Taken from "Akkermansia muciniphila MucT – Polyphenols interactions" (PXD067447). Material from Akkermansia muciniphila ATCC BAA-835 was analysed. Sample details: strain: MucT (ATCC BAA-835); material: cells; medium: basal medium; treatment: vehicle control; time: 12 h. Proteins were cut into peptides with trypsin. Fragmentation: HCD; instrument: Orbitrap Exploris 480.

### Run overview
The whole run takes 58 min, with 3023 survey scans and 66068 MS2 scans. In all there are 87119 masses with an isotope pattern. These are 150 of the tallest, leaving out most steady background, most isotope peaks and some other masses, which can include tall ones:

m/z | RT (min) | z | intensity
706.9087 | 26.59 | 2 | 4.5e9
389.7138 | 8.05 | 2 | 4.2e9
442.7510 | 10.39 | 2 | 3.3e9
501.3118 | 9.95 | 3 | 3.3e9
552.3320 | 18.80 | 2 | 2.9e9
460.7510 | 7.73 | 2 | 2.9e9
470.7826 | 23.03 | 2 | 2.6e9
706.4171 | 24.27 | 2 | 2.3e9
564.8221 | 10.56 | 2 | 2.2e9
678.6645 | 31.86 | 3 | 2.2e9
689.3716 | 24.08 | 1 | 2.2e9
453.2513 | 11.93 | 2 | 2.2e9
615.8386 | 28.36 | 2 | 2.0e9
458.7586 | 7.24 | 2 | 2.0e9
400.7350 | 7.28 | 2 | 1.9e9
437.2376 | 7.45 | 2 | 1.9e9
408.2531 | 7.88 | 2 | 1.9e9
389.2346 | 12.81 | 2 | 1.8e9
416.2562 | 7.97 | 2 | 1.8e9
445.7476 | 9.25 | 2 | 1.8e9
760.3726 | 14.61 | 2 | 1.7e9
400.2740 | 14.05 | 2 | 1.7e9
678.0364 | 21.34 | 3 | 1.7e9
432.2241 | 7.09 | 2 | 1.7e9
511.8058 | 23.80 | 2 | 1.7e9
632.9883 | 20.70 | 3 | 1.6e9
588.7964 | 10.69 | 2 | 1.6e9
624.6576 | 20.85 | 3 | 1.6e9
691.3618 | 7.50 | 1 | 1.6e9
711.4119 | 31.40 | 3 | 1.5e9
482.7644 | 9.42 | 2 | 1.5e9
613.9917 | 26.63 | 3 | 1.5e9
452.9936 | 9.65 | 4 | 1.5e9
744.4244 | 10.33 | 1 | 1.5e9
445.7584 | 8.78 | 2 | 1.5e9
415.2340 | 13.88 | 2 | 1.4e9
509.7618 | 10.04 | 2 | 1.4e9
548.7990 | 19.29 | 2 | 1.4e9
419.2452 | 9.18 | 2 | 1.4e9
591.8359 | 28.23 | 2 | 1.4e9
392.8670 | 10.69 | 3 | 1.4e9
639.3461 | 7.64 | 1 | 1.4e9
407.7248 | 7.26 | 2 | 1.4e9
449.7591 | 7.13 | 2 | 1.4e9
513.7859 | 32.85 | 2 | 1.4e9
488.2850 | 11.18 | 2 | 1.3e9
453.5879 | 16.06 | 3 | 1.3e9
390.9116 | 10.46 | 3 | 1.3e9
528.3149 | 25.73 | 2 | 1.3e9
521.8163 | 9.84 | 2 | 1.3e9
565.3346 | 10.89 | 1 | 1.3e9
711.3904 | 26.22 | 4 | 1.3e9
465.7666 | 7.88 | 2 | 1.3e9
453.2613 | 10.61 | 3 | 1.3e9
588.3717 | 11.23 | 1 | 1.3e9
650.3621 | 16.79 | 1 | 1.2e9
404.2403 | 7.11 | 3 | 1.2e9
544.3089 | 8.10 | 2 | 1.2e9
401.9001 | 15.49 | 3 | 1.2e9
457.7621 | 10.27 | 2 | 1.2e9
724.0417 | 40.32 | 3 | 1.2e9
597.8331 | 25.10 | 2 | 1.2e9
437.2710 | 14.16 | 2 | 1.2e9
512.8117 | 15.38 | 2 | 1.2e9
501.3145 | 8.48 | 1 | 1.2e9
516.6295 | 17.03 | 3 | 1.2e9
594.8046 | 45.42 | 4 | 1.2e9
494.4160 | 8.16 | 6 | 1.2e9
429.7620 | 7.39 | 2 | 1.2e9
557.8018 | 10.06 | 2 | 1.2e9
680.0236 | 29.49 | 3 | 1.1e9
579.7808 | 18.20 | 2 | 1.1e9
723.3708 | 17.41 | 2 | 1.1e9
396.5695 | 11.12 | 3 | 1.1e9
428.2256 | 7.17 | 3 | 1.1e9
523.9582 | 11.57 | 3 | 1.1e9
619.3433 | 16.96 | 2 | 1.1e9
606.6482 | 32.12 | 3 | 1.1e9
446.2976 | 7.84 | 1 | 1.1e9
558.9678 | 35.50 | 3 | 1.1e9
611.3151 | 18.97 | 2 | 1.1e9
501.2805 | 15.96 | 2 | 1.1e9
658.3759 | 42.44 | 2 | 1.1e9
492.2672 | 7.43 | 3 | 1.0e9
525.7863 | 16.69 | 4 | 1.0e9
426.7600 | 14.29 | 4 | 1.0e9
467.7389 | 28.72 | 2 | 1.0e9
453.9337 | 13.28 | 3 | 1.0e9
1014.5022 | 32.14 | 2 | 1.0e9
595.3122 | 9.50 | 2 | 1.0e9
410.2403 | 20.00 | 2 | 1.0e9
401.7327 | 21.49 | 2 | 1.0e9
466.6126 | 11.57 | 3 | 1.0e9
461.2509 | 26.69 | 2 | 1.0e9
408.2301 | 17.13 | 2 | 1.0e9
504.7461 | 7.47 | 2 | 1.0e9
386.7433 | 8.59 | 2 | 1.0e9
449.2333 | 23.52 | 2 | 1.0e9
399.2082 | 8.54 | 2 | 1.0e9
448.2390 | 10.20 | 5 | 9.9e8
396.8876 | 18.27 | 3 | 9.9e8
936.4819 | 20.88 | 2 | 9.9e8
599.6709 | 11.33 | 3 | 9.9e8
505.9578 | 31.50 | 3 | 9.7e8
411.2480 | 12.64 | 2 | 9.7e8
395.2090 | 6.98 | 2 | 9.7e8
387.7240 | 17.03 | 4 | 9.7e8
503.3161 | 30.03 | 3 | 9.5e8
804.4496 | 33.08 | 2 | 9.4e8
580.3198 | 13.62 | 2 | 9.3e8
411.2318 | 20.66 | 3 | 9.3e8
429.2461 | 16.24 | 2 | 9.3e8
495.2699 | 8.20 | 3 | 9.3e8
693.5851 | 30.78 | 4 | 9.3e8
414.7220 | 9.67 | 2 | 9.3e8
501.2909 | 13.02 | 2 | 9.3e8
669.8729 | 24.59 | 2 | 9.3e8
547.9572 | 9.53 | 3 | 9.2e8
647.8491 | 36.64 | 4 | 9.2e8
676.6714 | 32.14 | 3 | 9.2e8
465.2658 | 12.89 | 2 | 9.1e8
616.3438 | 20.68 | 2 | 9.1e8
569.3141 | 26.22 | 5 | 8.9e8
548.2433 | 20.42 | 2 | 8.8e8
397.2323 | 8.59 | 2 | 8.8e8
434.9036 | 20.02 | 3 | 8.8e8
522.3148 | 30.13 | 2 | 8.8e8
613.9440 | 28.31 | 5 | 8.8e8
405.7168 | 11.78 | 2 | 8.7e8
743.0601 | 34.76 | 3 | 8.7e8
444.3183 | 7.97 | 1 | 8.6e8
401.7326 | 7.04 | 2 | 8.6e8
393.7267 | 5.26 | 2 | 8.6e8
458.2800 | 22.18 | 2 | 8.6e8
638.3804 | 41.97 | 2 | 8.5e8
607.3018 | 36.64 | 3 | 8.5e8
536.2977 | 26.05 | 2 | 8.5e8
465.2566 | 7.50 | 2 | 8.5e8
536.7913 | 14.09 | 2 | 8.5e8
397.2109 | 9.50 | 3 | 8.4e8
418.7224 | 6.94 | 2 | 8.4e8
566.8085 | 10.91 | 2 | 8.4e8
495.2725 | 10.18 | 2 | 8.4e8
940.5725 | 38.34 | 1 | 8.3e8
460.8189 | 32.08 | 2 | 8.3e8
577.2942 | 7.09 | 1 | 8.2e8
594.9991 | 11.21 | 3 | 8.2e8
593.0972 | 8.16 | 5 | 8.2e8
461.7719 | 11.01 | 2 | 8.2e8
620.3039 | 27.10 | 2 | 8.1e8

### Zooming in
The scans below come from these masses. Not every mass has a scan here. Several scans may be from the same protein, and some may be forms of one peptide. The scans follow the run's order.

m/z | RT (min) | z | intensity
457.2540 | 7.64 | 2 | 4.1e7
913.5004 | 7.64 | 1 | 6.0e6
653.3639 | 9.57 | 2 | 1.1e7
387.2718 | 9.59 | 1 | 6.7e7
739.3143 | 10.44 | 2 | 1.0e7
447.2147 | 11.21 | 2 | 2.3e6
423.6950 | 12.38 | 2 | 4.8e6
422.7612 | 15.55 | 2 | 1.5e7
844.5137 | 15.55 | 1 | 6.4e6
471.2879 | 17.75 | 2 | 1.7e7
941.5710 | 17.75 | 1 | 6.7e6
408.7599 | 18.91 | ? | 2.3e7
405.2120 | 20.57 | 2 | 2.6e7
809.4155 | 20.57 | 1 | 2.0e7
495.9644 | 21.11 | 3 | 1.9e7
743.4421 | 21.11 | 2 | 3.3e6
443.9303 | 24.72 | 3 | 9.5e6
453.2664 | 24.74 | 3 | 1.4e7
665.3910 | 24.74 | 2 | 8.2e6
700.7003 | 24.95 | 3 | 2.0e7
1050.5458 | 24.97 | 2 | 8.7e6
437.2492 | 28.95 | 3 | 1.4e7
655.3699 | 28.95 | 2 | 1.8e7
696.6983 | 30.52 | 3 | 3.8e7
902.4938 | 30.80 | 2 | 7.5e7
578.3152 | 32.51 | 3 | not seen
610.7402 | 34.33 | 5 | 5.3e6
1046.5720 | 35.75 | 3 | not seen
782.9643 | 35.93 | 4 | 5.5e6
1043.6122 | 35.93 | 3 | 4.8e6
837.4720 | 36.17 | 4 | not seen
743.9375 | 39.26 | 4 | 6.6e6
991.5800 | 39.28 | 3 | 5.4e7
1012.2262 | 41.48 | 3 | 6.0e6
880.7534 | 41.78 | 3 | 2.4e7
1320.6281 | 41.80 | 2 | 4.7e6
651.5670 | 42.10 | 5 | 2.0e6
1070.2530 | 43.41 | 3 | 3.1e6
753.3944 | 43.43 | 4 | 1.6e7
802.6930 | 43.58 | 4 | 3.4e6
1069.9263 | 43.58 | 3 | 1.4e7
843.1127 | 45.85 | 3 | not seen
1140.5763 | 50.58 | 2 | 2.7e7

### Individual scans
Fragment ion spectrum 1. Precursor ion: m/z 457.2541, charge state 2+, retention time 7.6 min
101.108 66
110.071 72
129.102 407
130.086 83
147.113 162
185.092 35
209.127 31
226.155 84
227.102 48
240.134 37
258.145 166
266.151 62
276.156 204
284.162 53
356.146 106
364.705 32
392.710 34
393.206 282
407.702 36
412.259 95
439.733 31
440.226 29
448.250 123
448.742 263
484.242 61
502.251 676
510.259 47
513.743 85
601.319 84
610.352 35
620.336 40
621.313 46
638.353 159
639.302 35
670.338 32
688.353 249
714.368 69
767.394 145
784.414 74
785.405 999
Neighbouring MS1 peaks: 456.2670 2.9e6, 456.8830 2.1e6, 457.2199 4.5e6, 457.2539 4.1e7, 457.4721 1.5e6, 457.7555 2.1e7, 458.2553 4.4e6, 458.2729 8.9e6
Proposed sequence: KPSVPEEK, probability 99%
From: Major facilitator superfamily MFS_1 (Amuc_1424, B2UKX3)
Identified fragments: 101.108 (a1), 129.102 (y1-H2O), 130.086 (y1-NH3), 147.113 (y1), 185.092 (int(PS)), 209.127 (b2-NH3), 226.155 (b2), 227.102 (int(PE)), 258.145 (y2-H2O), 266.151 (int(PSV-H2O)), 276.156 (y2), 284.162 (int(PSV)), 356.146 (int(PEE)), 393.206 (y7²⁺), 412.259 (b4), 448.250 (p-H2O²⁺), 448.742 (p-NH3²⁺), 484.242 (y4-H2O), 502.251 (y4), 510.259 (int(PSVPE)), 601.319 (y5), 610.352 (a6), 620.336 (b6-H2O), 638.353 (b6), 639.302 (int(PSVPEE)), 670.338 (y6-H2O), 688.353 (y6), 767.394 (b7), 785.405 (y7)

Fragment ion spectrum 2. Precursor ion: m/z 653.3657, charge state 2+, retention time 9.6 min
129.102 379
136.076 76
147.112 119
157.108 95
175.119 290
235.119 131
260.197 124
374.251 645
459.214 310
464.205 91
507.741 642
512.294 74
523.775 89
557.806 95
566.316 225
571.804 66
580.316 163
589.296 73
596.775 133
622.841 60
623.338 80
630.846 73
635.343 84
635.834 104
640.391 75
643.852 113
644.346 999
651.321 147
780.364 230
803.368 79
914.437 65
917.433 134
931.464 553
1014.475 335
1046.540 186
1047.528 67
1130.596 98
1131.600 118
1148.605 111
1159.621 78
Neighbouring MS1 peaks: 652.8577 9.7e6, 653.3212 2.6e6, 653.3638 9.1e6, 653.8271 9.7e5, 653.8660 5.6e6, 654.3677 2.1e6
Proposed sequence: RLQNKYNELK, probability 90%
From: HlyD family efflux transporter periplasmic adaptor subunit (Amuc_0694, B2UPZ6)
Identified fragments: 129.102 (y1-H2O), 136.076 (imm. Y), 147.112 (y1), 260.197 (y2), 512.294 (b4), 523.775 (b8²⁺), 566.316 (y9-H2O²⁺), 571.804 (b9-NH3²⁺), 580.316 (b9²⁺), 640.391 (b5), 1046.540 (b8), 1159.621 (b9)
Probable second peptide in the scan: RGIGPTYADKAR, charge 2, m/z 652.86; its peaks: 175.119 (y1), 374.251 (y3), 931.464 (b9), 1130.596 (b11), 1148.605 (y11)

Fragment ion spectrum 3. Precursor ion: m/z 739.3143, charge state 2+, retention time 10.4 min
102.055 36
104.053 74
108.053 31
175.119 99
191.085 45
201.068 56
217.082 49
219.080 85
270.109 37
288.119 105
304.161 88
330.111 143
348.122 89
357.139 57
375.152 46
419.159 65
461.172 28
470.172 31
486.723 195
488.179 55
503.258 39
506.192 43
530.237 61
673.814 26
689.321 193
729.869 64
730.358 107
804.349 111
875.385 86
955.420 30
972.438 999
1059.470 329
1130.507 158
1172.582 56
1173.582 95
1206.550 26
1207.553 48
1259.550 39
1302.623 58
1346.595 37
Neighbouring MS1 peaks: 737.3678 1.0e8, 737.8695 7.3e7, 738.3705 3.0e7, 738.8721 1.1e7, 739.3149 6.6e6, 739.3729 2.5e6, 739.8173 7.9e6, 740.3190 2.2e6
Proposed sequence: MSEASPADGEEQAR, probability 99%
From: L-fucose transporter (Amuc_1833, B2UN40)
Identified fragments: 102.055 (imm. E), 104.053 (imm. M), 175.119 (y1), 191.085 (a2), 201.068 (b2-H2O), 217.082 (int(SE)), 219.080 (b2), 270.109 (int(SEA-H2O)), 288.119 (int(SEA)), 330.111 (b3-H2O), 348.122 (b3), 375.152 (int(SEAS)), 419.159 (b4), 486.723 (y9²⁺), 488.179 (b5-H2O), 503.258 (y4), 506.192 (b5), 530.237 (y10²⁺), 689.321 (y6), 804.349 (y7), 875.385 (y8), 955.420 (y9-NH3), 972.438 (y9), 1059.470 (y10), 1130.507 (y11), 1259.550 (y12)

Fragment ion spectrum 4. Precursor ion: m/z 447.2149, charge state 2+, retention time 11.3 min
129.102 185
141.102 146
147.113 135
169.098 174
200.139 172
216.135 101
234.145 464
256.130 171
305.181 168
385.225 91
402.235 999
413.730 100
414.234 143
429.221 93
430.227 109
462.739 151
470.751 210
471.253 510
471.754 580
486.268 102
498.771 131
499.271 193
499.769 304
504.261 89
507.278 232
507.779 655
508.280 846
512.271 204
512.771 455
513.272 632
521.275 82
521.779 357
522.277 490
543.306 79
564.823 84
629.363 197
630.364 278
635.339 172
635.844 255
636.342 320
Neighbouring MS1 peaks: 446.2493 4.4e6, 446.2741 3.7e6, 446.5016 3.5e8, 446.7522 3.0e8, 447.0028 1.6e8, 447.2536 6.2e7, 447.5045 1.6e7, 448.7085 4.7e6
Proposed sequence: unknown

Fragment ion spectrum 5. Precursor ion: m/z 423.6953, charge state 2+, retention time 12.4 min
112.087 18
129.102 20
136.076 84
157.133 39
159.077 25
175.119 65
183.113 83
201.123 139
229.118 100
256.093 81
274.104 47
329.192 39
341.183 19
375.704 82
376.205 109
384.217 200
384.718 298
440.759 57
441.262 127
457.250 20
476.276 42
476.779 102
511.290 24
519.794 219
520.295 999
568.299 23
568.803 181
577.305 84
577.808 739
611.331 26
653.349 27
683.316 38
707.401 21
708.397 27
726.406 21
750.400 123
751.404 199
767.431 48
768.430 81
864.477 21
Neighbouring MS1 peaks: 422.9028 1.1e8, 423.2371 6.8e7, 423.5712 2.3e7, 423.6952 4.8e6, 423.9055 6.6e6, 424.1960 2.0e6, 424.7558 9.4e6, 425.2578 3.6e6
Proposed sequence: YGGQYMK, probability 60%
From: Uncharacterized protein (Amuc_0115, B2ULR6), if the peptide is right
Identified fragments: 129.102 (y1-H2O), 136.076 (imm. Y), 683.316 (y6)

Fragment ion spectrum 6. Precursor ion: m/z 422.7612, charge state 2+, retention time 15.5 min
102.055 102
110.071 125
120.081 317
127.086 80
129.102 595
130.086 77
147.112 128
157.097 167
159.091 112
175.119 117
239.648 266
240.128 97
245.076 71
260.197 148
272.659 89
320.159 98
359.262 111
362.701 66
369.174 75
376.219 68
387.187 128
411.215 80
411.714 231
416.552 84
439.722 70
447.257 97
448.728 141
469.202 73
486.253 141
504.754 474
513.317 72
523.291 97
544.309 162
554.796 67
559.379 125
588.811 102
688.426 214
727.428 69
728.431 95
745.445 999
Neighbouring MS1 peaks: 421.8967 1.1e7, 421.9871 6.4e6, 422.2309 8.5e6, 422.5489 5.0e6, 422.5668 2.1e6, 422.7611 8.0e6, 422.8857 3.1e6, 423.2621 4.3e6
Proposed sequence: VGETVVIK, probability 99%
From: HlyD family efflux transporter periplasmic adaptor subunit (Amuc_0694, B2UPZ6)
Identified fragments: 102.055 (imm. E), 129.102 (a2), 130.086 (y1-NH3), 147.112 (y1), 157.097 (b2), 260.197 (y2), 359.262 (y3), 369.174 (b4-H2O), 387.187 (b4), 486.253 (b5), 559.379 (y5), 688.426 (y6), 727.428 (y7-H2O), 745.445 (y7)

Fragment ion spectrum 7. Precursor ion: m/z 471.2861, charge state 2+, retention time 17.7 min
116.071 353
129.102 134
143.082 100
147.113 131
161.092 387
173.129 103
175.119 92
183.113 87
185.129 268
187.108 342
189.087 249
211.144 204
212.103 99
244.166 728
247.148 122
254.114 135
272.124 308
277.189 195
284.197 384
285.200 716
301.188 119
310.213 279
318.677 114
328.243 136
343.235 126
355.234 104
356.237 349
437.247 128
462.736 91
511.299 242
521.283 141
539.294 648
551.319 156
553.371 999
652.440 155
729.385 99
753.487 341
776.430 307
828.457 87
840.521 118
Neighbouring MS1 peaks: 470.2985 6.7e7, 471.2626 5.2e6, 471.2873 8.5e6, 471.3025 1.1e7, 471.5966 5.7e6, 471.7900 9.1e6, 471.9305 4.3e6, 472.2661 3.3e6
Proposed sequence: TSTVPIVPK, probability 99%
From: L-fucose transporter (Amuc_1833, B2UN40)
Identified fragments: 129.102 (y1-H2O), 147.113 (y1), 161.092 (a2), 189.087 (b2), 244.166 (y2), 272.124 (b3-H2O), 277.189 (y5²⁺), 310.213 (int(VPI)), 343.235 (y3), 553.371 (y5), 652.440 (y6), 753.487 (y7), 840.521 (y8)

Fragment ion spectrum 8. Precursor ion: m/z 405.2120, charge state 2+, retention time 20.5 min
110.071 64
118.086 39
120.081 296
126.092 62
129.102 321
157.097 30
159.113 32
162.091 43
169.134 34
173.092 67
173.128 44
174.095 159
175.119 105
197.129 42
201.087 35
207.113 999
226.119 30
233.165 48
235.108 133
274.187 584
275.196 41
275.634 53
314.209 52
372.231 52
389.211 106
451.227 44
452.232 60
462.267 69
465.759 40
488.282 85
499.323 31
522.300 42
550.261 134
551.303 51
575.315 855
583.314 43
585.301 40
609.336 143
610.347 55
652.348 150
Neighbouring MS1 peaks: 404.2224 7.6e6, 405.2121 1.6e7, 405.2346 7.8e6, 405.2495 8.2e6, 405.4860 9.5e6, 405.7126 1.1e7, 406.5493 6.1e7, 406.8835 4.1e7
Proposed sequence: SFSVDVR, probability 98%
From: Major facilitator superfamily MFS_1 (Amuc_1424, B2UKX3)
Identified fragments: 120.081 (imm. F), 175.119 (y1), 207.113 (a2), 235.108 (b2), 274.187 (y2), 389.211 (y3), 488.282 (y4), 575.315 (y5)

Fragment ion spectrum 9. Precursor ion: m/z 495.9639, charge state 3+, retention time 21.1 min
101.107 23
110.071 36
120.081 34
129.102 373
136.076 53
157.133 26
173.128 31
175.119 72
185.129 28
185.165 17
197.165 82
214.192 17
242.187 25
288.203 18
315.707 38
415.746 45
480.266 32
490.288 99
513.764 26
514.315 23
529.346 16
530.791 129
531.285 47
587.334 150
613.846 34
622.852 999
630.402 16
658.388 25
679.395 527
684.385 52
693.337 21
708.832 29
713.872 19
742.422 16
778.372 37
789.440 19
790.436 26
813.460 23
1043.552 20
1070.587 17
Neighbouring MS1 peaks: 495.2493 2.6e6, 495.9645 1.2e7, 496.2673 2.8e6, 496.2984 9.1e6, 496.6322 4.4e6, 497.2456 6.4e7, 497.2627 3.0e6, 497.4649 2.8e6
Proposed sequence: KIALTEAEVSLRR, probability 99%
From: HlyD family efflux transporter periplasmic adaptor subunit (Amuc_0694, B2UPZ6)
Identified fragments: 101.107 (a1), 157.133 (int(IA-CO)), 175.119 (y1), 185.129 (int(IA)), 214.192 (a2), 242.187 (b2), 315.707 (y5²⁺), 415.746 (y7²⁺), 480.266 (y8²⁺), 490.288 (p-NH3³⁺), 514.315 (y4-NH3), 530.791 (y9²⁺), 587.334 (y10²⁺), 613.846 (y11-H2O²⁺), 622.852 (y11²⁺), 630.402 (y5), 679.395 (y12²⁺), 742.422 (y6-NH3), 813.460 (y7-NH3), 1043.552 (y9-NH3)

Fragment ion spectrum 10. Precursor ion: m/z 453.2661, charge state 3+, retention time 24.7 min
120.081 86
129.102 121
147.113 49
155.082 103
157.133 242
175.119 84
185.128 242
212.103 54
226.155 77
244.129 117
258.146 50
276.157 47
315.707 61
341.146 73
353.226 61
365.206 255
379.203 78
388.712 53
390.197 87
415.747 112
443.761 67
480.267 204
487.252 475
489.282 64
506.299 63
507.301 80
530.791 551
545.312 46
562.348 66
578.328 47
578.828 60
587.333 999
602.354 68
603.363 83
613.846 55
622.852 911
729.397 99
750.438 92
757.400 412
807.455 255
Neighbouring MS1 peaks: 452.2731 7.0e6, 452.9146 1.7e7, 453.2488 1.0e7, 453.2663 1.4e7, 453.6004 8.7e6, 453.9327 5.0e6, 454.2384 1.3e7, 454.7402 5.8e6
Relative to scan 9, this peptide measures about 128.09 Da lighter. Shared peaks include scan 9's y1, y5²⁺, y7²⁺, y8²⁺, y9²⁺, y10²⁺ and y11²⁺.
Proposed sequence: IALTEAEVSLRR, probability 99%
From: HlyD family efflux transporter periplasmic adaptor subunit (Amuc_0694, B2UPZ6)
Identified fragments: 157.133 (a2), 175.119 (y1), 185.128 (b2), 315.707 (y5²⁺), 415.747 (y7²⁺), 480.267 (y8²⁺), 530.791 (y9²⁺), 578.328 (y10-H2O²⁺), 578.828 (y10-H2O²⁺ iso1), 587.333 (y10²⁺), 613.846 (y11-H2O²⁺), 622.852 (y11²⁺)

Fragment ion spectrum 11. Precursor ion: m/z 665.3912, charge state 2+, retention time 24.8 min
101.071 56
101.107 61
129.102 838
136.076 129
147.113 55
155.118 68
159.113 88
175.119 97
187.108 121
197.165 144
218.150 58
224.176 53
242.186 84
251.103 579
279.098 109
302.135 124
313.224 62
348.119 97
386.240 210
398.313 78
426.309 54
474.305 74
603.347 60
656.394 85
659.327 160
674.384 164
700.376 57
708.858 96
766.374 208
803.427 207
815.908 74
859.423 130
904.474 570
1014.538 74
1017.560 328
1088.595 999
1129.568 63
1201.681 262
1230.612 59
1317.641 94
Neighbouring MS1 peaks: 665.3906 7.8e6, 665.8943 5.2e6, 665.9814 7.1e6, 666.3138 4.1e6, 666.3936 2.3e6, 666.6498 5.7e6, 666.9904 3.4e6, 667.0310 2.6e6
Against scan 9, the neutral mass is about 156.10 Da lighter. The peaks in common include that scan's b2 and y1. Moved by the same mass: scan 9's y5 to 474.305 (y4 here).
Proposed sequence: KIALTEAEVSLR, probability 99%
From: HlyD family efflux transporter periplasmic adaptor subunit (Amuc_0694, B2UPZ6)
Identified fragments: 101.107 (a1), 159.113 (int(VS-CO)), 175.119 (y1), 187.108 (int(VS)), 224.176 (b2-H2O), 242.186 (b2), 302.135 (int(TEA)), 313.224 (b3), 398.313 (a4), 426.309 (b4), 474.305 (y4), 603.347 (y5), 656.394 (b6), 674.384 (y6), 803.427 (y7), 904.474 (y8), 1017.560 (y9), 1088.595 (y10), 1201.681 (y11)
Probable second peptide in the scan: DYSVDVSTDGEKWQPAAK, charge 3, m/z 665.98; its peaks: 147.113 (y1), 218.150 (y2), 279.098 (b2), 386.240 (y4), 700.376 (y6), 1014.538 (y9), 1129.568 (y10), 1230.612 (y11), 1317.641 (y12)

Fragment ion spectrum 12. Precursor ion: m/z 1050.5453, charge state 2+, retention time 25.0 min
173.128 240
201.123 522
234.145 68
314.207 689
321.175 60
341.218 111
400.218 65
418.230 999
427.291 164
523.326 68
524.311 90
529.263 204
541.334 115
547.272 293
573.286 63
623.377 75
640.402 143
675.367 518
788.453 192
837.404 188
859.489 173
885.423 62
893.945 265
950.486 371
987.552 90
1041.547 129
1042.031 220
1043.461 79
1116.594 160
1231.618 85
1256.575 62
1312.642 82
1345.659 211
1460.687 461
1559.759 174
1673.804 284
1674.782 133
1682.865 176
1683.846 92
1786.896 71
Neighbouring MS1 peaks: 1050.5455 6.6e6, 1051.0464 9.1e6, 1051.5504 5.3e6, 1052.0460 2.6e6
Proposed sequence: TVLLNVDNDEQAIKEPSSK, probability 99%
From: Major facilitator superfamily MFS_1 (Amuc_1424, B2UKX3)
Identified fragments: 173.128 (a2), 201.123 (b2), 234.145 (y2), 314.207 (b3), 321.175 (y3), 341.218 (int(LLN)), 400.218 (y4-H2O), 418.230 (y4), 427.291 (b4), 523.326 (b5-H2O), 524.311 (b5-NH3), 529.263 (y5-H2O), 541.334 (b5), 547.272 (y5), 623.377 (b6-NH3), 640.402 (b6), 675.367 (y6), 788.453 (y7), 837.404 (y15²⁺), 859.489 (y8), 885.423 (y16-NH3²⁺), 893.945 (y16²⁺), 950.486 (y17²⁺), 987.552 (y9), 1041.547 (p-H2O²⁺), 1042.031 (p-NH3²⁺), 1116.594 (y10), 1231.618 (y11), 1312.642 (b12), 1345.659 (y12), 1460.687 (y13), 1559.759 (y14), 1673.804 (y15), 1682.865 (b15), 1786.896 (y16)

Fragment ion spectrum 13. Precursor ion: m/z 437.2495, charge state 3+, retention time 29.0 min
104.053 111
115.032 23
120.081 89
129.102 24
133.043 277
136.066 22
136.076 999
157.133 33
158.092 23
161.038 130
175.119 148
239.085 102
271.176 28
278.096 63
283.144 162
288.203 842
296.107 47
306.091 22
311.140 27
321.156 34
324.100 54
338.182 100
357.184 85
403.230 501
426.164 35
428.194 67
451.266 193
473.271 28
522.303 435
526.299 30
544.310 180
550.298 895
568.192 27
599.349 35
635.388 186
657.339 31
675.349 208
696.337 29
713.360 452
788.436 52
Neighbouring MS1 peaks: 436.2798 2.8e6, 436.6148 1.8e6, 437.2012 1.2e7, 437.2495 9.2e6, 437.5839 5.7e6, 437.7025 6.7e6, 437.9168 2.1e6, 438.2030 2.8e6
Proposed sequence: KSLSGAMLALYR, probability 99%
From: L-fucose transporter (Amuc_1833, B2UN40)
Identified fragments: 104.053 (imm. M), 136.076 (imm. Y), 158.092 (y1-NH3), 175.119 (y1), 321.156 (y2-NH3), 338.182 (y2), 451.266 (y3), 473.271 (b5), 522.303 (y4), 526.299 (b6-H2O), 544.310 (b6), 635.388 (y5), 657.339 (b7-H2O), 675.349 (b7), 788.436 (b8)
Probable second peptide in the scan: GCYFDLR, charge 2, m/z 437.20; its peaks: 161.038 (b2), 288.203 (y2), 324.100 (b3), 403.230 (y3), 550.298 (y4), 713.360 (y5)

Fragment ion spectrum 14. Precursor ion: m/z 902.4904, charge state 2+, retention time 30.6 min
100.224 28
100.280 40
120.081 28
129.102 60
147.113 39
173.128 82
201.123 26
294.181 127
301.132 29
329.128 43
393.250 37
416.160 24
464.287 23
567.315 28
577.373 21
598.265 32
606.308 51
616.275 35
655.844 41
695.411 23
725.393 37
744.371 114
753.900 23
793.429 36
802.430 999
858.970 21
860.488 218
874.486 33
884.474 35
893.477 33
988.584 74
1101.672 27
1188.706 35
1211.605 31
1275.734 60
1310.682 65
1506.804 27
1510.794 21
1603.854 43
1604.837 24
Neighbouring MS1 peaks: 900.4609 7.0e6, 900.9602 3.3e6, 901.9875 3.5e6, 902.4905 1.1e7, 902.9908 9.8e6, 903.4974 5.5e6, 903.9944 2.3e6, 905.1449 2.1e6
Proposed sequence: SLPGC[+71.0371]SSLKPGELAVFK, probability 90%
From: L-fucose transporter (Amuc_1833, B2UN40)
Identified fragments: 120.081 (imm. F), 129.102 (y1-H2O), 147.113 (y1), 173.128 (a2), 201.123 (b2), 294.181 (y2), 329.128 (int(PGC[+71.0371])), 393.250 (y3), 416.160 (int(PGC[+71.0371]S)), 464.287 (y4), 567.315 (int(PGELAV)), 577.373 (y5), 598.265 (b6-H2O), 616.275 (b6), 725.393 (y13²⁺), 753.900 (y14²⁺), 793.429 (y15-H2O²⁺), 802.430 (y15²⁺), 858.970 (y16²⁺), 860.488 (y8), 893.477 (p-H2O²⁺), 988.584 (y9), 1101.672 (y10), 1188.706 (y11), 1275.734 (y12), 1506.804 (y14), 1510.794 (b15), 1603.854 (y15)

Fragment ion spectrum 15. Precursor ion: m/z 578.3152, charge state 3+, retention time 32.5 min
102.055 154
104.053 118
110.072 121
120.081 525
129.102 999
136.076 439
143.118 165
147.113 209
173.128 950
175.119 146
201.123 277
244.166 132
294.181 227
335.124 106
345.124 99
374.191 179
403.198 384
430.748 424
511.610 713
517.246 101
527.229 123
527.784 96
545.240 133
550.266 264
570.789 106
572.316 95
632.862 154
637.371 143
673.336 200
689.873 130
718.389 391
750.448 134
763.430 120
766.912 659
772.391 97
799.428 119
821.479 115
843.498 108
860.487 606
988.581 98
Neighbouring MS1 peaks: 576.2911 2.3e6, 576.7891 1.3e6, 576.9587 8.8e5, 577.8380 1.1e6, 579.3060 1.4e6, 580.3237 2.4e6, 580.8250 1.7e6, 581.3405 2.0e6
Compared with scan 14, this peptide measures about 71.04 Da lighter. The peaks in common include that scan's b2, y1, y2, y8 and y9. Shifted by that mass, divided by the ion's charge: scan 14's b6 to 545.240, y13²⁺ to 689.873, y14²⁺ to 718.389, y15²⁺ to 766.912.
Proposed sequence: SLPGCSSLKPGELAVFK, probability 99%
From: L-fucose transporter (Amuc_1833, B2UN40)
Identified fragments: 102.055 (imm. E), 120.081 (imm. F), 129.102 (y1-H2O), 147.113 (y1), 173.128 (a2), 201.123 (b2), 294.181 (y2), 345.124 (int(PGCS)), 430.748 (y8²⁺), 511.610 (y15³⁺), 517.246 (a6), 527.229 (b6-H2O), 545.240 (b6), 572.316 (p-H2O³⁺), 689.873 (y13²⁺), 718.389 (y14²⁺), 763.430 (y7), 766.912 (y15²⁺), 860.487 (y8), 988.581 (y9)

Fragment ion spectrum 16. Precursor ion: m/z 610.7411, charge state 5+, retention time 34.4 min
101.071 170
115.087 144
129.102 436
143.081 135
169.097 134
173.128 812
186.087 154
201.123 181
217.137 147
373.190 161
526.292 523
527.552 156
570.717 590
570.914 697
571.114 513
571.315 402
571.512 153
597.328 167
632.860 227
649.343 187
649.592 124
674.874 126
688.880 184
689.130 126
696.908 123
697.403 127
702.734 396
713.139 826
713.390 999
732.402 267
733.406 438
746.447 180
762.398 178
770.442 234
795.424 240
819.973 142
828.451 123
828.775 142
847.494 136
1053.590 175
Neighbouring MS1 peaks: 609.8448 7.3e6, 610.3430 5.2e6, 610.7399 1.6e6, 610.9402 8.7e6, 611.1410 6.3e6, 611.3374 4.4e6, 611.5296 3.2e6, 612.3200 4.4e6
Proposed sequence: SLPGC[+71.0371]SSLKPGELAVFKANLERLPAPAGR, probability 35%
From: L-fucose transporter (Amuc_1833, B2UN40), if the peptide is right
Identified fragments: 173.128 (a2), 201.123 (b2), 570.717 (y27⁵⁺), 570.914 (y27⁵⁺ iso1), 571.114 (y27⁵⁺ iso2), 571.315 (y27⁵⁺ iso3), 632.860 (y12²⁺), 696.908 (y13²⁺), 702.734 (y20³⁺), 770.442 (y14²⁺), 819.973 (y15²⁺), 1053.590 (y20²⁺)

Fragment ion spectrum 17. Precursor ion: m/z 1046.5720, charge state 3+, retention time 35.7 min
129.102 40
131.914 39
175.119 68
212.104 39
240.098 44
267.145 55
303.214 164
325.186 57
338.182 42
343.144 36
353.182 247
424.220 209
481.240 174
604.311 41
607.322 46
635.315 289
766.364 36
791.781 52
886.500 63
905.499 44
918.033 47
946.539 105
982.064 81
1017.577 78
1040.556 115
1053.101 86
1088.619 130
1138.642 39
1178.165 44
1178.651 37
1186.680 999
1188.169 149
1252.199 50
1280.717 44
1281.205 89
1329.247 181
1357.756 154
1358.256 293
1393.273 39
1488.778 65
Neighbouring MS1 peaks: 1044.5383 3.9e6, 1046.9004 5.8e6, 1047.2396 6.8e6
Proposed sequence: [-17.0265]-QQLAGPGMPVAAAAGPAPVRENSILLIGGDKR, probability 90%
From: Major facilitator superfamily MFS_1 (Amuc_1424, B2UKX3)
Identified fragments: 175.119 (y1), 212.104 (a2), 240.098 (b2), 303.214 (y2), 325.186 (a3), 343.144 (int(GPGM)), 353.182 (b3), 424.220 (b4), 481.240 (b5), 607.322 (a7), 635.315 (b7), 766.364 (b8), 918.033 (y17²⁺), 946.539 (y18²⁺), 982.064 (y19²⁺), 1017.577 (y20²⁺), 1040.556 (p-H2O³⁺), 1053.101 (y21²⁺), 1088.619 (y22²⁺), 1178.165 (y24-NH3²⁺), 1186.680 (y24²⁺), 1252.199 (y25²⁺), 1280.717 (y26²⁺), 1329.247 (y27²⁺), 1357.756 (y28²⁺), 1358.256 (y28²⁺ iso1), 1393.273 (y29²⁺)

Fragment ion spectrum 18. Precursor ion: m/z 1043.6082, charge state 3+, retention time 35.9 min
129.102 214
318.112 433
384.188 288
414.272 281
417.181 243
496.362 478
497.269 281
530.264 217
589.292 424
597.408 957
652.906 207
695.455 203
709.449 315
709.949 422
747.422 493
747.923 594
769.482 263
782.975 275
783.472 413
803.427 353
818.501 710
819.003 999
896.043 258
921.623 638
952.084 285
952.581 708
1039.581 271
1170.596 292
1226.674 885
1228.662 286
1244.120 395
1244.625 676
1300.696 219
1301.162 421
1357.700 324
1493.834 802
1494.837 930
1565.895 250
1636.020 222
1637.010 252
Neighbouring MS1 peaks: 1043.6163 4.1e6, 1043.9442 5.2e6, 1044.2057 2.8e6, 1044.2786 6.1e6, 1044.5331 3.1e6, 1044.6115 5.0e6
Proposed sequence: RIIITPKVPASQIFAPGLPVQVTIKDQQA, probability 90%
From: HlyD family efflux transporter periplasmic adaptor subunit (Amuc_0694, B2UPZ6)
Identified fragments: 384.188 (int(PASQ)), 496.362 (b4), 497.269 (int(PASQI)), 589.292 (y5), 597.408 (b5), 652.906 (b12²⁺), 709.449 (b13²⁺), 709.949 (b13²⁺ iso1), 747.422 (y14²⁺), 747.923 (y14²⁺ iso1), 782.975 (b14²⁺), 783.472 (b14²⁺ iso1), 803.427 (y7), 818.501 (b15²⁺), 819.003 (b15²⁺ iso1), 921.623 (b8), 952.084 (b18²⁺), 1226.674 (y11), 1493.834 (y14), 1494.837 (y14 iso1)
Probable second peptide in the scan: MDAVLLFSGQGAQKVGMGKDLYDQYPVAK, charge 3, m/z 1043.87; its peaks: 318.112 (b3), 414.272 (y4), 417.181 (b4), 530.264 (b5)

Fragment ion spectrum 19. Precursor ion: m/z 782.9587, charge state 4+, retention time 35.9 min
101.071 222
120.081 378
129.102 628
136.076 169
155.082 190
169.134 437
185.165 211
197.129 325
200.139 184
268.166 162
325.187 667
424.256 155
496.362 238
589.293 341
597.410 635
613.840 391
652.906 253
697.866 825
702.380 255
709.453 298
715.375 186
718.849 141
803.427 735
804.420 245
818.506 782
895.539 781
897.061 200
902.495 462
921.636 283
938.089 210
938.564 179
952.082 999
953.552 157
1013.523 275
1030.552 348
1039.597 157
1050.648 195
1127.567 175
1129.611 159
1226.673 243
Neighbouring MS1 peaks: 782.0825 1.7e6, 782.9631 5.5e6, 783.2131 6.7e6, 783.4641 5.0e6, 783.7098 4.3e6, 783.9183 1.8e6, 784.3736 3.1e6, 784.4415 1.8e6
The same neutral mass as scan 18, in a different charge state and at about the same time. Shared peaks include scan 18's b8, b12²⁺, b13²⁺, b15²⁺, b18²⁺, y5, y7 and y11.
Proposed sequence: RIIITPKVPASQIFAPGLPVQVTIKDQQA, probability 99%
From: HlyD family efflux transporter periplasmic adaptor subunit (Amuc_0694, B2UPZ6)
Identified fragments: 101.071 (imm. Q), 120.081 (imm. F), 155.082 (int(PG)), 169.134 (int(VP-CO)), 197.129 (int(VP)), 268.166 (int(VPA)), 325.187 (int(PVQ)), 424.256 (int(PVQV)), 496.362 (b4), 589.293 (y5), 597.410 (b5), 613.840 (y11²⁺), 652.906 (b12²⁺), 702.380 (y6), 709.453 (b13²⁺), 803.427 (y7), 818.506 (b15²⁺), 895.539 (b17²⁺), 902.495 (y8), 921.636 (b8), 952.082 (b18²⁺), 1013.523 (y9-NH3), 1030.552 (y9), 1129.611 (y10), 1226.673 (y11)

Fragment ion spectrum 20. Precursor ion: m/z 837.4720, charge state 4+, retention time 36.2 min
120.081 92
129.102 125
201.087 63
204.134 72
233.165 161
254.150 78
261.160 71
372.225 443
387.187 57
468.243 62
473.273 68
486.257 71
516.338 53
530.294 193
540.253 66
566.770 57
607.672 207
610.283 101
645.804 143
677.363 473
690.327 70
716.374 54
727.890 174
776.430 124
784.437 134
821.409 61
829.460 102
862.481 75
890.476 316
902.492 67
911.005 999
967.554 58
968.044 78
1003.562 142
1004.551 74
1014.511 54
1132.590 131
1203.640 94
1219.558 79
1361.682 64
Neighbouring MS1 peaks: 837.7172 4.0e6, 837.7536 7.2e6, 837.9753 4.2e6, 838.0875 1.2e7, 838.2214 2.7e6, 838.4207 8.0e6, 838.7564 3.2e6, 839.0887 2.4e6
Proposed sequence: VGETVVIKITNMQIPGVITEASPIPGADGKRR, probability 90%
From: HlyD family efflux transporter periplasmic adaptor subunit (Amuc_0694, B2UPZ6)
Identified fragments: 129.102 (a2), 201.087 (int(EA)), 254.150 (int(PGV)), 387.187 (b4), 468.243 (b5-H2O), 486.257 (b5), 516.338 (y4), 607.672 (y18³⁺), 677.363 (y13²⁺), 727.890 (y14²⁺), 784.437 (y15²⁺), 862.481 (y17²⁺), 902.492 (y18-NH3²⁺), 911.005 (y18²⁺), 967.554 (y19²⁺)
Probable second peptide in the scan: FIGTSSLDGNSASAAEINVFGTPAGK, charge 3, m/z 837.75; its peaks: 204.134 (y2), 261.160 (b2), 372.225 (y4), 473.273 (y5), 530.294 (y6), 776.430 (y8), 821.409 (b8), 890.476 (y9), 1003.562 (y10), 1203.640 (y12)

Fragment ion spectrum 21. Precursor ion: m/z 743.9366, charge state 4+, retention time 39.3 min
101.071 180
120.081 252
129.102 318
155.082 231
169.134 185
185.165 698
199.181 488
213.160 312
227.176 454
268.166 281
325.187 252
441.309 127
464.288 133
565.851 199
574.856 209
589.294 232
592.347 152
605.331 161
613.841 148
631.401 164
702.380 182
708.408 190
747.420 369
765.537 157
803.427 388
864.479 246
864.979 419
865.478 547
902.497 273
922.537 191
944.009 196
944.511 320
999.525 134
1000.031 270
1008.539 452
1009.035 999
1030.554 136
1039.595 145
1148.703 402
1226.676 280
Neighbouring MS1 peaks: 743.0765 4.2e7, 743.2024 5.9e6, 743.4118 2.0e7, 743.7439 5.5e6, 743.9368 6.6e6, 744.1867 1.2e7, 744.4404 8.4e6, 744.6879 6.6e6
Compared with scan 18, the neutral mass is about 156.09 Da lighter. The peaks in common include that scan's y5, y7, y11 and y14²⁺. Shifted by that mass, divided by the ion's charge: scan 18's b12²⁺ to 574.856 (b11²⁺ here), b13²⁺ to 631.401 (b12²⁺ here).
Proposed sequence: IIITPKVPASQIFAPGLPVQVTIKDQQA, probability 90%
From: HlyD family efflux transporter periplasmic adaptor subunit (Amuc_0694, B2UPZ6)
Identified fragments: 101.071 (imm. Q), 120.081 (imm. F), 155.082 (int(PG)), 199.181 (a2), 227.176 (b2), 268.166 (int(VPA)), 325.187 (int(PVQ)), 441.309 (b4), 464.288 (int(PGLPV)), 565.851 (b11-H2O²⁺), 574.856 (b11²⁺), 589.294 (y5), 592.347 (int(PGLPVQ)), 605.331 (y11-NH3²⁺), 613.841 (y11²⁺), 631.401 (b12²⁺), 702.380 (y6), 747.420 (y14²⁺), 803.427 (y7), 902.497 (y8), 1030.554 (y9), 1148.703 (b11), 1226.676 (y11)

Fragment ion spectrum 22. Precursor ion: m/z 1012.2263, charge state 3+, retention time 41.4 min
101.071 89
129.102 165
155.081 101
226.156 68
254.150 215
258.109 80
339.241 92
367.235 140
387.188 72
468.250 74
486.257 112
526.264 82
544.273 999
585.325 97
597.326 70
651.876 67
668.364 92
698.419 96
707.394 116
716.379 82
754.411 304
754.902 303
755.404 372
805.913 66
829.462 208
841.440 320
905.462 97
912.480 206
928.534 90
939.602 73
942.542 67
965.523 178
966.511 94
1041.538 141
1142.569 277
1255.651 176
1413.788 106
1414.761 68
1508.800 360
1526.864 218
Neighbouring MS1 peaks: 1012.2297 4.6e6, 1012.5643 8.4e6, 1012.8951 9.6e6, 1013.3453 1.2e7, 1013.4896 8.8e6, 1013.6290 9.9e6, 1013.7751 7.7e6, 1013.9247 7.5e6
Against scan 20, this peptide measures about 312.20 Da lighter. The peaks in common include scan 20's b4 and b5. Shifted by that mass, divided by the ion's charge: that scan's y18²⁺ to 754.902 (y16²⁺ here).
Proposed sequence: VGETVVIKITNMQIPGVITEASPIPGADGK, probability 90%
From: HlyD family efflux transporter periplasmic adaptor subunit (Amuc_0694, B2UPZ6)
Identified fragments: 101.071 (imm. Q), 129.102 (a2), 155.081 (int(PG)), 254.150 (int(PGV)), 367.235 (int(IPGV)), 387.188 (b4), 468.250 (b5-H2O), 486.257 (b5), 526.264 (y6-H2O), 544.273 (y6), 585.325 (b6), 597.326 (int(PGVITE)), 707.394 (b13²⁺), 754.411 (y8), 754.902 (y16²⁺), 755.404 (y16²⁺ iso1), 841.440 (y9), 912.480 (y10), 1142.569 (y12), 1255.651 (y13), 1413.788 (b13), 1508.800 (y16), 1526.864 (b14)

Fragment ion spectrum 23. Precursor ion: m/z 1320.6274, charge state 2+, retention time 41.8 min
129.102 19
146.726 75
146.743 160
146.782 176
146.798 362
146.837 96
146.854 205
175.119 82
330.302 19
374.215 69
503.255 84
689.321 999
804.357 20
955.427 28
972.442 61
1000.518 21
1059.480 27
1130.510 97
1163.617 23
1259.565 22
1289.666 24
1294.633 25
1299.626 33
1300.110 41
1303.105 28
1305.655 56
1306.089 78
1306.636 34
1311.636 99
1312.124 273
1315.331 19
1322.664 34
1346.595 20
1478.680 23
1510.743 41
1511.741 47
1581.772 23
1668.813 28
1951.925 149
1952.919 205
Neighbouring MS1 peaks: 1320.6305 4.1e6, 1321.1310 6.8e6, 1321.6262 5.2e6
Relative to scan 3, this peptide measures about 1162.63 Da heavier. Shared peaks include that scan's y1, y4, y6, y7, y9, y10, y11 and y12. Moved by the same mass: scan 3's b3 to 1510.743 (b14 here), b4 to 1581.772 (b15 here), b5 to 1668.813 (b16 here).
Proposed sequence: SLSGAMLALYRMSEASPADGEEQAR, probability 99%
From: L-fucose transporter (Amuc_1833, B2UN40)
Identified fragments: 175.119 (y1), 374.215 (y3), 503.255 (y4), 689.321 (y6), 804.357 (y7), 955.427 (y17²⁺), 972.442 (y9), 1059.480 (y10), 1130.510 (y11), 1163.617 (b11), 1259.565 (y12), 1311.636 (p-H2O²⁺), 1312.124 (p-NH3²⁺), 1346.595 (y13), 1510.743 (b14), 1511.741 (b14 iso1), 1581.772 (b15), 1668.813 (b16), 1951.925 (b19), 1952.919 (b19 iso1)

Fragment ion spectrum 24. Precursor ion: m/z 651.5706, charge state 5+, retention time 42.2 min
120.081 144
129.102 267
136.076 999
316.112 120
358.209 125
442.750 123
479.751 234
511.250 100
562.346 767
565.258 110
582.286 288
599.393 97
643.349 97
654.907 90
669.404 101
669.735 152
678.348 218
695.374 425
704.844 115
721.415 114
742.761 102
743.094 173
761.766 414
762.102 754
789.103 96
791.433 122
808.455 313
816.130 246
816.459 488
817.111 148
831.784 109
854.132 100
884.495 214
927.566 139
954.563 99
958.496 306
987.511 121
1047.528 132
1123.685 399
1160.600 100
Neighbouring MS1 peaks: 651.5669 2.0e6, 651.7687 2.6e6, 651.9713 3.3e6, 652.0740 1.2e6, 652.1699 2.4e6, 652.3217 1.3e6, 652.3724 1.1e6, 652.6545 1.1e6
Proposed sequence: APENGILLYGGYVADKWVAIPVAEKLKPGGK, probability 90%
From: HlyD family efflux transporter periplasmic adaptor subunit (Amuc_0694, B2UPZ6)
Identified fragments: 129.102 (y1-H2O), 136.076 (imm. Y), 358.209 (y4), 511.250 (int(PENGI)), 562.346 (y11²⁺), 565.258 (b6-NH3), 582.286 (b6), 599.393 (y6), 669.404 (y19³⁺), 669.735 (y19³⁺ iso1), 678.348 (b7-NH3), 695.374 (b7), 742.761 (y21³⁺), 743.094 (y21³⁺ iso1), 761.766 (y22³⁺), 762.102 (y22³⁺ iso1), 791.433 (b8-NH3), 808.455 (b8), 816.130 (y23³⁺), 816.459 (y23³⁺ iso1), 927.566 (y9), 1123.685 (y11)

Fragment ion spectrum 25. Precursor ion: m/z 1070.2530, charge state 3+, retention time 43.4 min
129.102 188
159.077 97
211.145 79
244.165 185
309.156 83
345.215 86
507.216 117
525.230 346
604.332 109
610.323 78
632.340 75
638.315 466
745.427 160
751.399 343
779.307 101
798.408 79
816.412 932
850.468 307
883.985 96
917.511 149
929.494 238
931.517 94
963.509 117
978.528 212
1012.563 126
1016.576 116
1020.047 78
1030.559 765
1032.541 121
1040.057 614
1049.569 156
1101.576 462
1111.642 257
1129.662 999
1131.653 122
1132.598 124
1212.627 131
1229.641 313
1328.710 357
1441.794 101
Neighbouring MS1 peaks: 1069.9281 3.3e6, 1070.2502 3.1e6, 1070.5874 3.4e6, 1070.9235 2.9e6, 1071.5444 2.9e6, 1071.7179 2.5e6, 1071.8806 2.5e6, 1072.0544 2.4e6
Proposed sequence: LGAFDKIATIVPPDSELIVQATLPDSTATPK, probability 65%; or LGAFDKIATIVPPNSELIVQATLPDSTATPK as its M+1 isotope, probability 25%
Different peptides fit this precursor.
From: HlyD family efflux transporter periplasmic adaptor subunit (Amuc_0694, B2UPZ6) (or a close relative), if the peptide is right
Identified fragments (best match): 129.102 (y1-H2O), 211.145 (int(LP)), 244.165 (y2), 345.215 (y3), 604.332 (y6), 632.340 (b6), 745.427 (b7), 798.408 (y8-H2O), 816.412 (y8), 917.511 (b9), 929.494 (y9), 1101.576 (y11), 1129.662 (b11), 1229.641 (y12), 1328.710 (y13), 1441.794 (y14)

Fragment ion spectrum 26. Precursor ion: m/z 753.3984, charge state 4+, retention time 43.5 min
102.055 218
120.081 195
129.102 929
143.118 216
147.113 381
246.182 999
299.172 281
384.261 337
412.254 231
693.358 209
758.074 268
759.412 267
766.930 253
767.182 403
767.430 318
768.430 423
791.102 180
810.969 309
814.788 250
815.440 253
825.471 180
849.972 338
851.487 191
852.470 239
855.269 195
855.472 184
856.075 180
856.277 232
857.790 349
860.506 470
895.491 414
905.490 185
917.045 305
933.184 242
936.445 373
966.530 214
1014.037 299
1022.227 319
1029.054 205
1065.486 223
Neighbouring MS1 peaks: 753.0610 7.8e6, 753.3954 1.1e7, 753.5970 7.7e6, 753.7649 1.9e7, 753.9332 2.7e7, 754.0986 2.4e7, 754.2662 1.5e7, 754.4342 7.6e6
Proposed sequence: AAGKFQKNLETFLSLPSLEGDAFEQAAK, probability 60%
From: L-fucose transporter (Amuc_1833, B2UN40), if the peptide is right
Identified fragments: 102.055 (imm. E), 120.081 (imm. F), 129.102 (y1-H2O), 147.113 (y1), 693.358 (y6), 759.412 (b14-H2O²⁺), 936.445 (y9), 1029.054 (b19-H2O²⁺), 1065.486 (y10)

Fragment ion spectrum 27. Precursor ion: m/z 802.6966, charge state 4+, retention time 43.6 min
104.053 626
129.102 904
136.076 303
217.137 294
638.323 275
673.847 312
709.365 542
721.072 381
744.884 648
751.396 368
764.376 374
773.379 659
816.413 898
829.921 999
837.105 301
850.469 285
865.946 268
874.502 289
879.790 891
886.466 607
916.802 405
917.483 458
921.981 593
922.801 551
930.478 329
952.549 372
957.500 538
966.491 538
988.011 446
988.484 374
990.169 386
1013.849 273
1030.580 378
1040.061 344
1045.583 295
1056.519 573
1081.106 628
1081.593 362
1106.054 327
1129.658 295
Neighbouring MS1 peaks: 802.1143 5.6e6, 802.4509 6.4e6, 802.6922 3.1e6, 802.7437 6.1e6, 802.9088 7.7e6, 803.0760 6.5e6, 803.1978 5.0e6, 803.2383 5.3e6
Proposed sequence: LGAFDKIATIVPPNSELIVQATLPDSTATPK, probability 60%
From: HlyD family efflux transporter periplasmic adaptor subunit (Amuc_0694, B2UPZ6), if the peptide is right
Identified fragments: 129.102 (y1-H2O), 816.413 (y8), 1030.580 (b10), 1040.061 (y20²⁺), 1045.583 (b20-NH3²⁺), 1081.106 (b21-NH3²⁺), 1129.658 (b11)

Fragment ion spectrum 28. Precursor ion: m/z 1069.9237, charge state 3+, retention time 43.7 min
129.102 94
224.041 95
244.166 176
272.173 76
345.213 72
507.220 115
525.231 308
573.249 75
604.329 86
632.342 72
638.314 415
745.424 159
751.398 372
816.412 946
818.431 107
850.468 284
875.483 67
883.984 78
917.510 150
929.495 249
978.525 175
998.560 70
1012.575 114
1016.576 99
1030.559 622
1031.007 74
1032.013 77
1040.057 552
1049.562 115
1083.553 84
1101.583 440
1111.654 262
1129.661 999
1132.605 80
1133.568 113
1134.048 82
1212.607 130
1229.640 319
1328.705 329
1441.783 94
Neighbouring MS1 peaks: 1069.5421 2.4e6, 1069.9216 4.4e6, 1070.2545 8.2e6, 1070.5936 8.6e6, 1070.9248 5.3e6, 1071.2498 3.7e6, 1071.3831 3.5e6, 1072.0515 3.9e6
Proposed sequence: LGAFDKIATIVPPNSELIVQATLPDSTATPK, probability 90%
From: HlyD family efflux transporter periplasmic adaptor subunit (Amuc_0694, B2UPZ6)
Identified fragments: 129.102 (y1-H2O), 244.166 (y2), 345.213 (y3), 525.231 (int(PPNSE)), 573.249 (int(PDSTAT)), 604.329 (y6), 632.342 (b6), 638.314 (int(PPNSEL)), 745.424 (b7), 816.412 (y8), 818.431 (b16-H2O²⁺), 875.483 (b17-NH3²⁺), 883.984 (b17²⁺), 917.510 (b9), 929.495 (y9), 1012.575 (b10-H2O), 1040.057 (y20²⁺), 1101.583 (y11), 1111.654 (b11-H2O), 1129.661 (b11), 1212.607 (y12-NH3), 1229.640 (y12), 1328.705 (y13), 1441.783 (y14)

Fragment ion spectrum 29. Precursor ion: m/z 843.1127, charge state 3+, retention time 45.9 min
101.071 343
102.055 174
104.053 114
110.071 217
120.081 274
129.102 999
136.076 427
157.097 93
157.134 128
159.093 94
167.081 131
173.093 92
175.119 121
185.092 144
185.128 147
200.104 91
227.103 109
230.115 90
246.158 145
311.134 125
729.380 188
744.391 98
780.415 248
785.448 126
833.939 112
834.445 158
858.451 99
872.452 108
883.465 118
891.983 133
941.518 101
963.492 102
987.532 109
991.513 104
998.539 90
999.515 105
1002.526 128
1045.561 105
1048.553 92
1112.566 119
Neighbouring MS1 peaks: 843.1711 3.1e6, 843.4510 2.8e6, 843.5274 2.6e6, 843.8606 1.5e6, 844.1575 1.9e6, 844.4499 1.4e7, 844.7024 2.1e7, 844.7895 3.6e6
Proposed sequence: unknown

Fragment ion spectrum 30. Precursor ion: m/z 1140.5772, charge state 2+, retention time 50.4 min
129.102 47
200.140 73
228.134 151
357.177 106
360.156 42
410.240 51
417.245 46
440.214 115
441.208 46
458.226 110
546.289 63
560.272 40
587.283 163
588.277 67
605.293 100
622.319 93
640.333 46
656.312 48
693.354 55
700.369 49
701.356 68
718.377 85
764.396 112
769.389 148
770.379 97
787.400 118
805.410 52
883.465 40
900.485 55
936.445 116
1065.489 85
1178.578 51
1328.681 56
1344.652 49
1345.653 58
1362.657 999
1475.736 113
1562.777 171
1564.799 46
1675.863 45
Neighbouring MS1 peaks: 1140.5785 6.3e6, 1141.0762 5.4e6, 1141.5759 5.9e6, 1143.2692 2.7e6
Proposed sequence: NLETFLSLPSLEGDAFEQAAK, probability 98%
From: L-fucose transporter (Amuc_1833, B2UN40)
Identified fragments: 129.102 (y1-H2O), 200.140 (a2), 228.134 (b2), 357.177 (b3), 417.245 (y4), 440.214 (b4-H2O), 458.226 (b4), 546.289 (y5), 587.283 (b5-H2O), 605.293 (b5), 693.354 (y6), 700.369 (b6-H2O), 701.356 (b6-NH3), 718.377 (b6), 764.396 (y7), 787.400 (b7-H2O), 805.410 (b7), 900.485 (b8-H2O), 936.445 (y9), 1065.489 (y10), 1178.578 (y11), 1344.652 (y13-H2O), 1345.653 (y13-H2O iso1), 1362.657 (y13), 1475.736 (y14), 1562.777 (y15), 1675.863 (y16)

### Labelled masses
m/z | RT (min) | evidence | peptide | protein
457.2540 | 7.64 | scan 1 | KPSVPEEK | Major facilitator superfamily MFS_1 (B2UKX3)
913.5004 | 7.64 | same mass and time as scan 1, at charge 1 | KPSVPEEK | Major facilitator superfamily MFS_1 (B2UKX3)
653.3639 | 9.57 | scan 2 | RLQNKYNELK | HlyD family efflux transporter periplasmic adaptor subunit (B2UPZ6)
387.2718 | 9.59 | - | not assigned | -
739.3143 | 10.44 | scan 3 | MSEASPADGEEQAR | L-fucose transporter (B2UN40)
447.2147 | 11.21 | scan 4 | not assigned | -
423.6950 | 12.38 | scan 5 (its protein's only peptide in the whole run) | YGGQYMK (uncertain) | Uncharacterized protein (B2ULR6), if the peptide is right (rests on one peptide)
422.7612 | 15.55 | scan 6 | VGETVVIK | HlyD family efflux transporter periplasmic adaptor subunit (B2UPZ6)
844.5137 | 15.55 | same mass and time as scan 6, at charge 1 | VGETVVIK | HlyD family efflux transporter periplasmic adaptor subunit (B2UPZ6)
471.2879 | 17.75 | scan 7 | TSTVPIVPK | L-fucose transporter (B2UN40)
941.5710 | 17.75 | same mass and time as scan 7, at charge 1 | TSTVPIVPK | L-fucose transporter (B2UN40)
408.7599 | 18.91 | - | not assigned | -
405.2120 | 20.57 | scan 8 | SFSVDVR | Major facilitator superfamily MFS_1 (B2UKX3)
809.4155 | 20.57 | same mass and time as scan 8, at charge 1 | SFSVDVR | Major facilitator superfamily MFS_1 (B2UKX3)
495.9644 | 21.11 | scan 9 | KIALTEAEVSLRR | HlyD family efflux transporter periplasmic adaptor subunit (B2UPZ6)
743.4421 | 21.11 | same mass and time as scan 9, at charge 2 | KIALTEAEVSLRR | HlyD family efflux transporter periplasmic adaptor subunit (B2UPZ6)
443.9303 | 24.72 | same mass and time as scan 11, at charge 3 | KIALTEAEVSLR | HlyD family efflux transporter periplasmic adaptor subunit (B2UPZ6)
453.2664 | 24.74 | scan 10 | IALTEAEVSLRR | HlyD family efflux transporter periplasmic adaptor subunit (B2UPZ6)
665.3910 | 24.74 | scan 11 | KIALTEAEVSLR | HlyD family efflux transporter periplasmic adaptor subunit (B2UPZ6)
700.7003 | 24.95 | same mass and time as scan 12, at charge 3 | TVLLNVDNDEQAIKEPSSK | Major facilitator superfamily MFS_1 (B2UKX3)
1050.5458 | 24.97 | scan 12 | TVLLNVDNDEQAIKEPSSK | Major facilitator superfamily MFS_1 (B2UKX3)
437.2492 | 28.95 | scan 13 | KSLSGAMLALYR | L-fucose transporter (B2UN40)
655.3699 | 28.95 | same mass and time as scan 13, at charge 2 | KSLSGAMLALYR | L-fucose transporter (B2UN40)
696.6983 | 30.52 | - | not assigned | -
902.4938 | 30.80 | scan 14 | SLPGC[+71.0371]SSLKPGELAVFK | L-fucose transporter (B2UN40)
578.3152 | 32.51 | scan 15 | SLPGCSSLKPGELAVFK | L-fucose transporter (B2UN40)
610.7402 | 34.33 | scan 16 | SLPGC[+71.0371]SSLKPGELAVFKANLERLPAPAGR (only a guess) | L-fucose transporter (B2UN40), if the peptide is right
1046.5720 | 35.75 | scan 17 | [-17.0265]-QQLAGPGMPVAAAAGPAPVRENSILLIGGDKR | Major facilitator superfamily MFS_1 (B2UKX3)
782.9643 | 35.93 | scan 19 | RIIITPKVPASQIFAPGLPVQVTIKDQQA | HlyD family efflux transporter periplasmic adaptor subunit (B2UPZ6)
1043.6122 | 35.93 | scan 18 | RIIITPKVPASQIFAPGLPVQVTIKDQQA | HlyD family efflux transporter periplasmic adaptor subunit (B2UPZ6)
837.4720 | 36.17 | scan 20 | VGETVVIKITNMQIPGVITEASPIPGADGKRR | HlyD family efflux transporter periplasmic adaptor subunit (B2UPZ6)
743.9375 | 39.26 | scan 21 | IIITPKVPASQIFAPGLPVQVTIKDQQA | HlyD family efflux transporter periplasmic adaptor subunit (B2UPZ6)
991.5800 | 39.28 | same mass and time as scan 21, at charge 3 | IIITPKVPASQIFAPGLPVQVTIKDQQA | HlyD family efflux transporter periplasmic adaptor subunit (B2UPZ6)
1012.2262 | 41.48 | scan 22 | VGETVVIKITNMQIPGVITEASPIPGADGK | HlyD family efflux transporter periplasmic adaptor subunit (B2UPZ6)
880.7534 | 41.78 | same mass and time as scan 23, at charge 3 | SLSGAMLALYRMSEASPADGEEQAR | L-fucose transporter (B2UN40)
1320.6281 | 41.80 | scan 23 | SLSGAMLALYRMSEASPADGEEQAR | L-fucose transporter (B2UN40)
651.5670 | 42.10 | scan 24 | APENGILLYGGYVADKWVAIPVAEKLKPGGK | HlyD family efflux transporter periplasmic adaptor subunit (B2UPZ6)
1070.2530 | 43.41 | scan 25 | LGAFDKIATIVPPDSELIVQATLPDSTATPK (uncertain) | HlyD family efflux transporter periplasmic adaptor subunit (B2UPZ6) (or a close relative), if the peptide is right
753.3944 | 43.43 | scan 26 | AAGKFQKNLETFLSLPSLEGDAFEQAAK (uncertain) | L-fucose transporter (B2UN40), if the peptide is right
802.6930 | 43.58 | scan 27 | LGAFDKIATIVPPNSELIVQATLPDSTATPK (uncertain) | HlyD family efflux transporter periplasmic adaptor subunit (B2UPZ6), if the peptide is right
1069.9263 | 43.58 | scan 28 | LGAFDKIATIVPPNSELIVQATLPDSTATPK | HlyD family efflux transporter periplasmic adaptor subunit (B2UPZ6)
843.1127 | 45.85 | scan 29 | not assigned | -
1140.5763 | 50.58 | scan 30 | NLETFLSLPSLEGDAFEQAAK | L-fucose transporter (B2UN40)

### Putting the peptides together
- Scans 1, 8, 12 and 17: 4 peptides of Major facilitator superfamily MFS_1 (Amuc_1424, B2UKX3). These scans cover residues 32-38, 273-304 and 614-640 of its 850 residues.
- Scans 2, 6, 9, 10, 11, 18, 19, 20, 21, 22, 24 and 28: 11 peptides of HlyD family efflux transporter periplasmic adaptor subunit (Amuc_0694, B2UPZ6). These scans cover residues 242-263 and 273-394 of its 394 residues. Scans 25 and 27 may belong here too.
- Scans 3, 7, 13, 14, 15, 23 and 30: 6 peptides of L-fucose transporter (Amuc_1833, B2UN40). These scans cover residues 6-14, 476-501 and 509-546 of its 644 residues. Scans 16 and 26 may belong here too.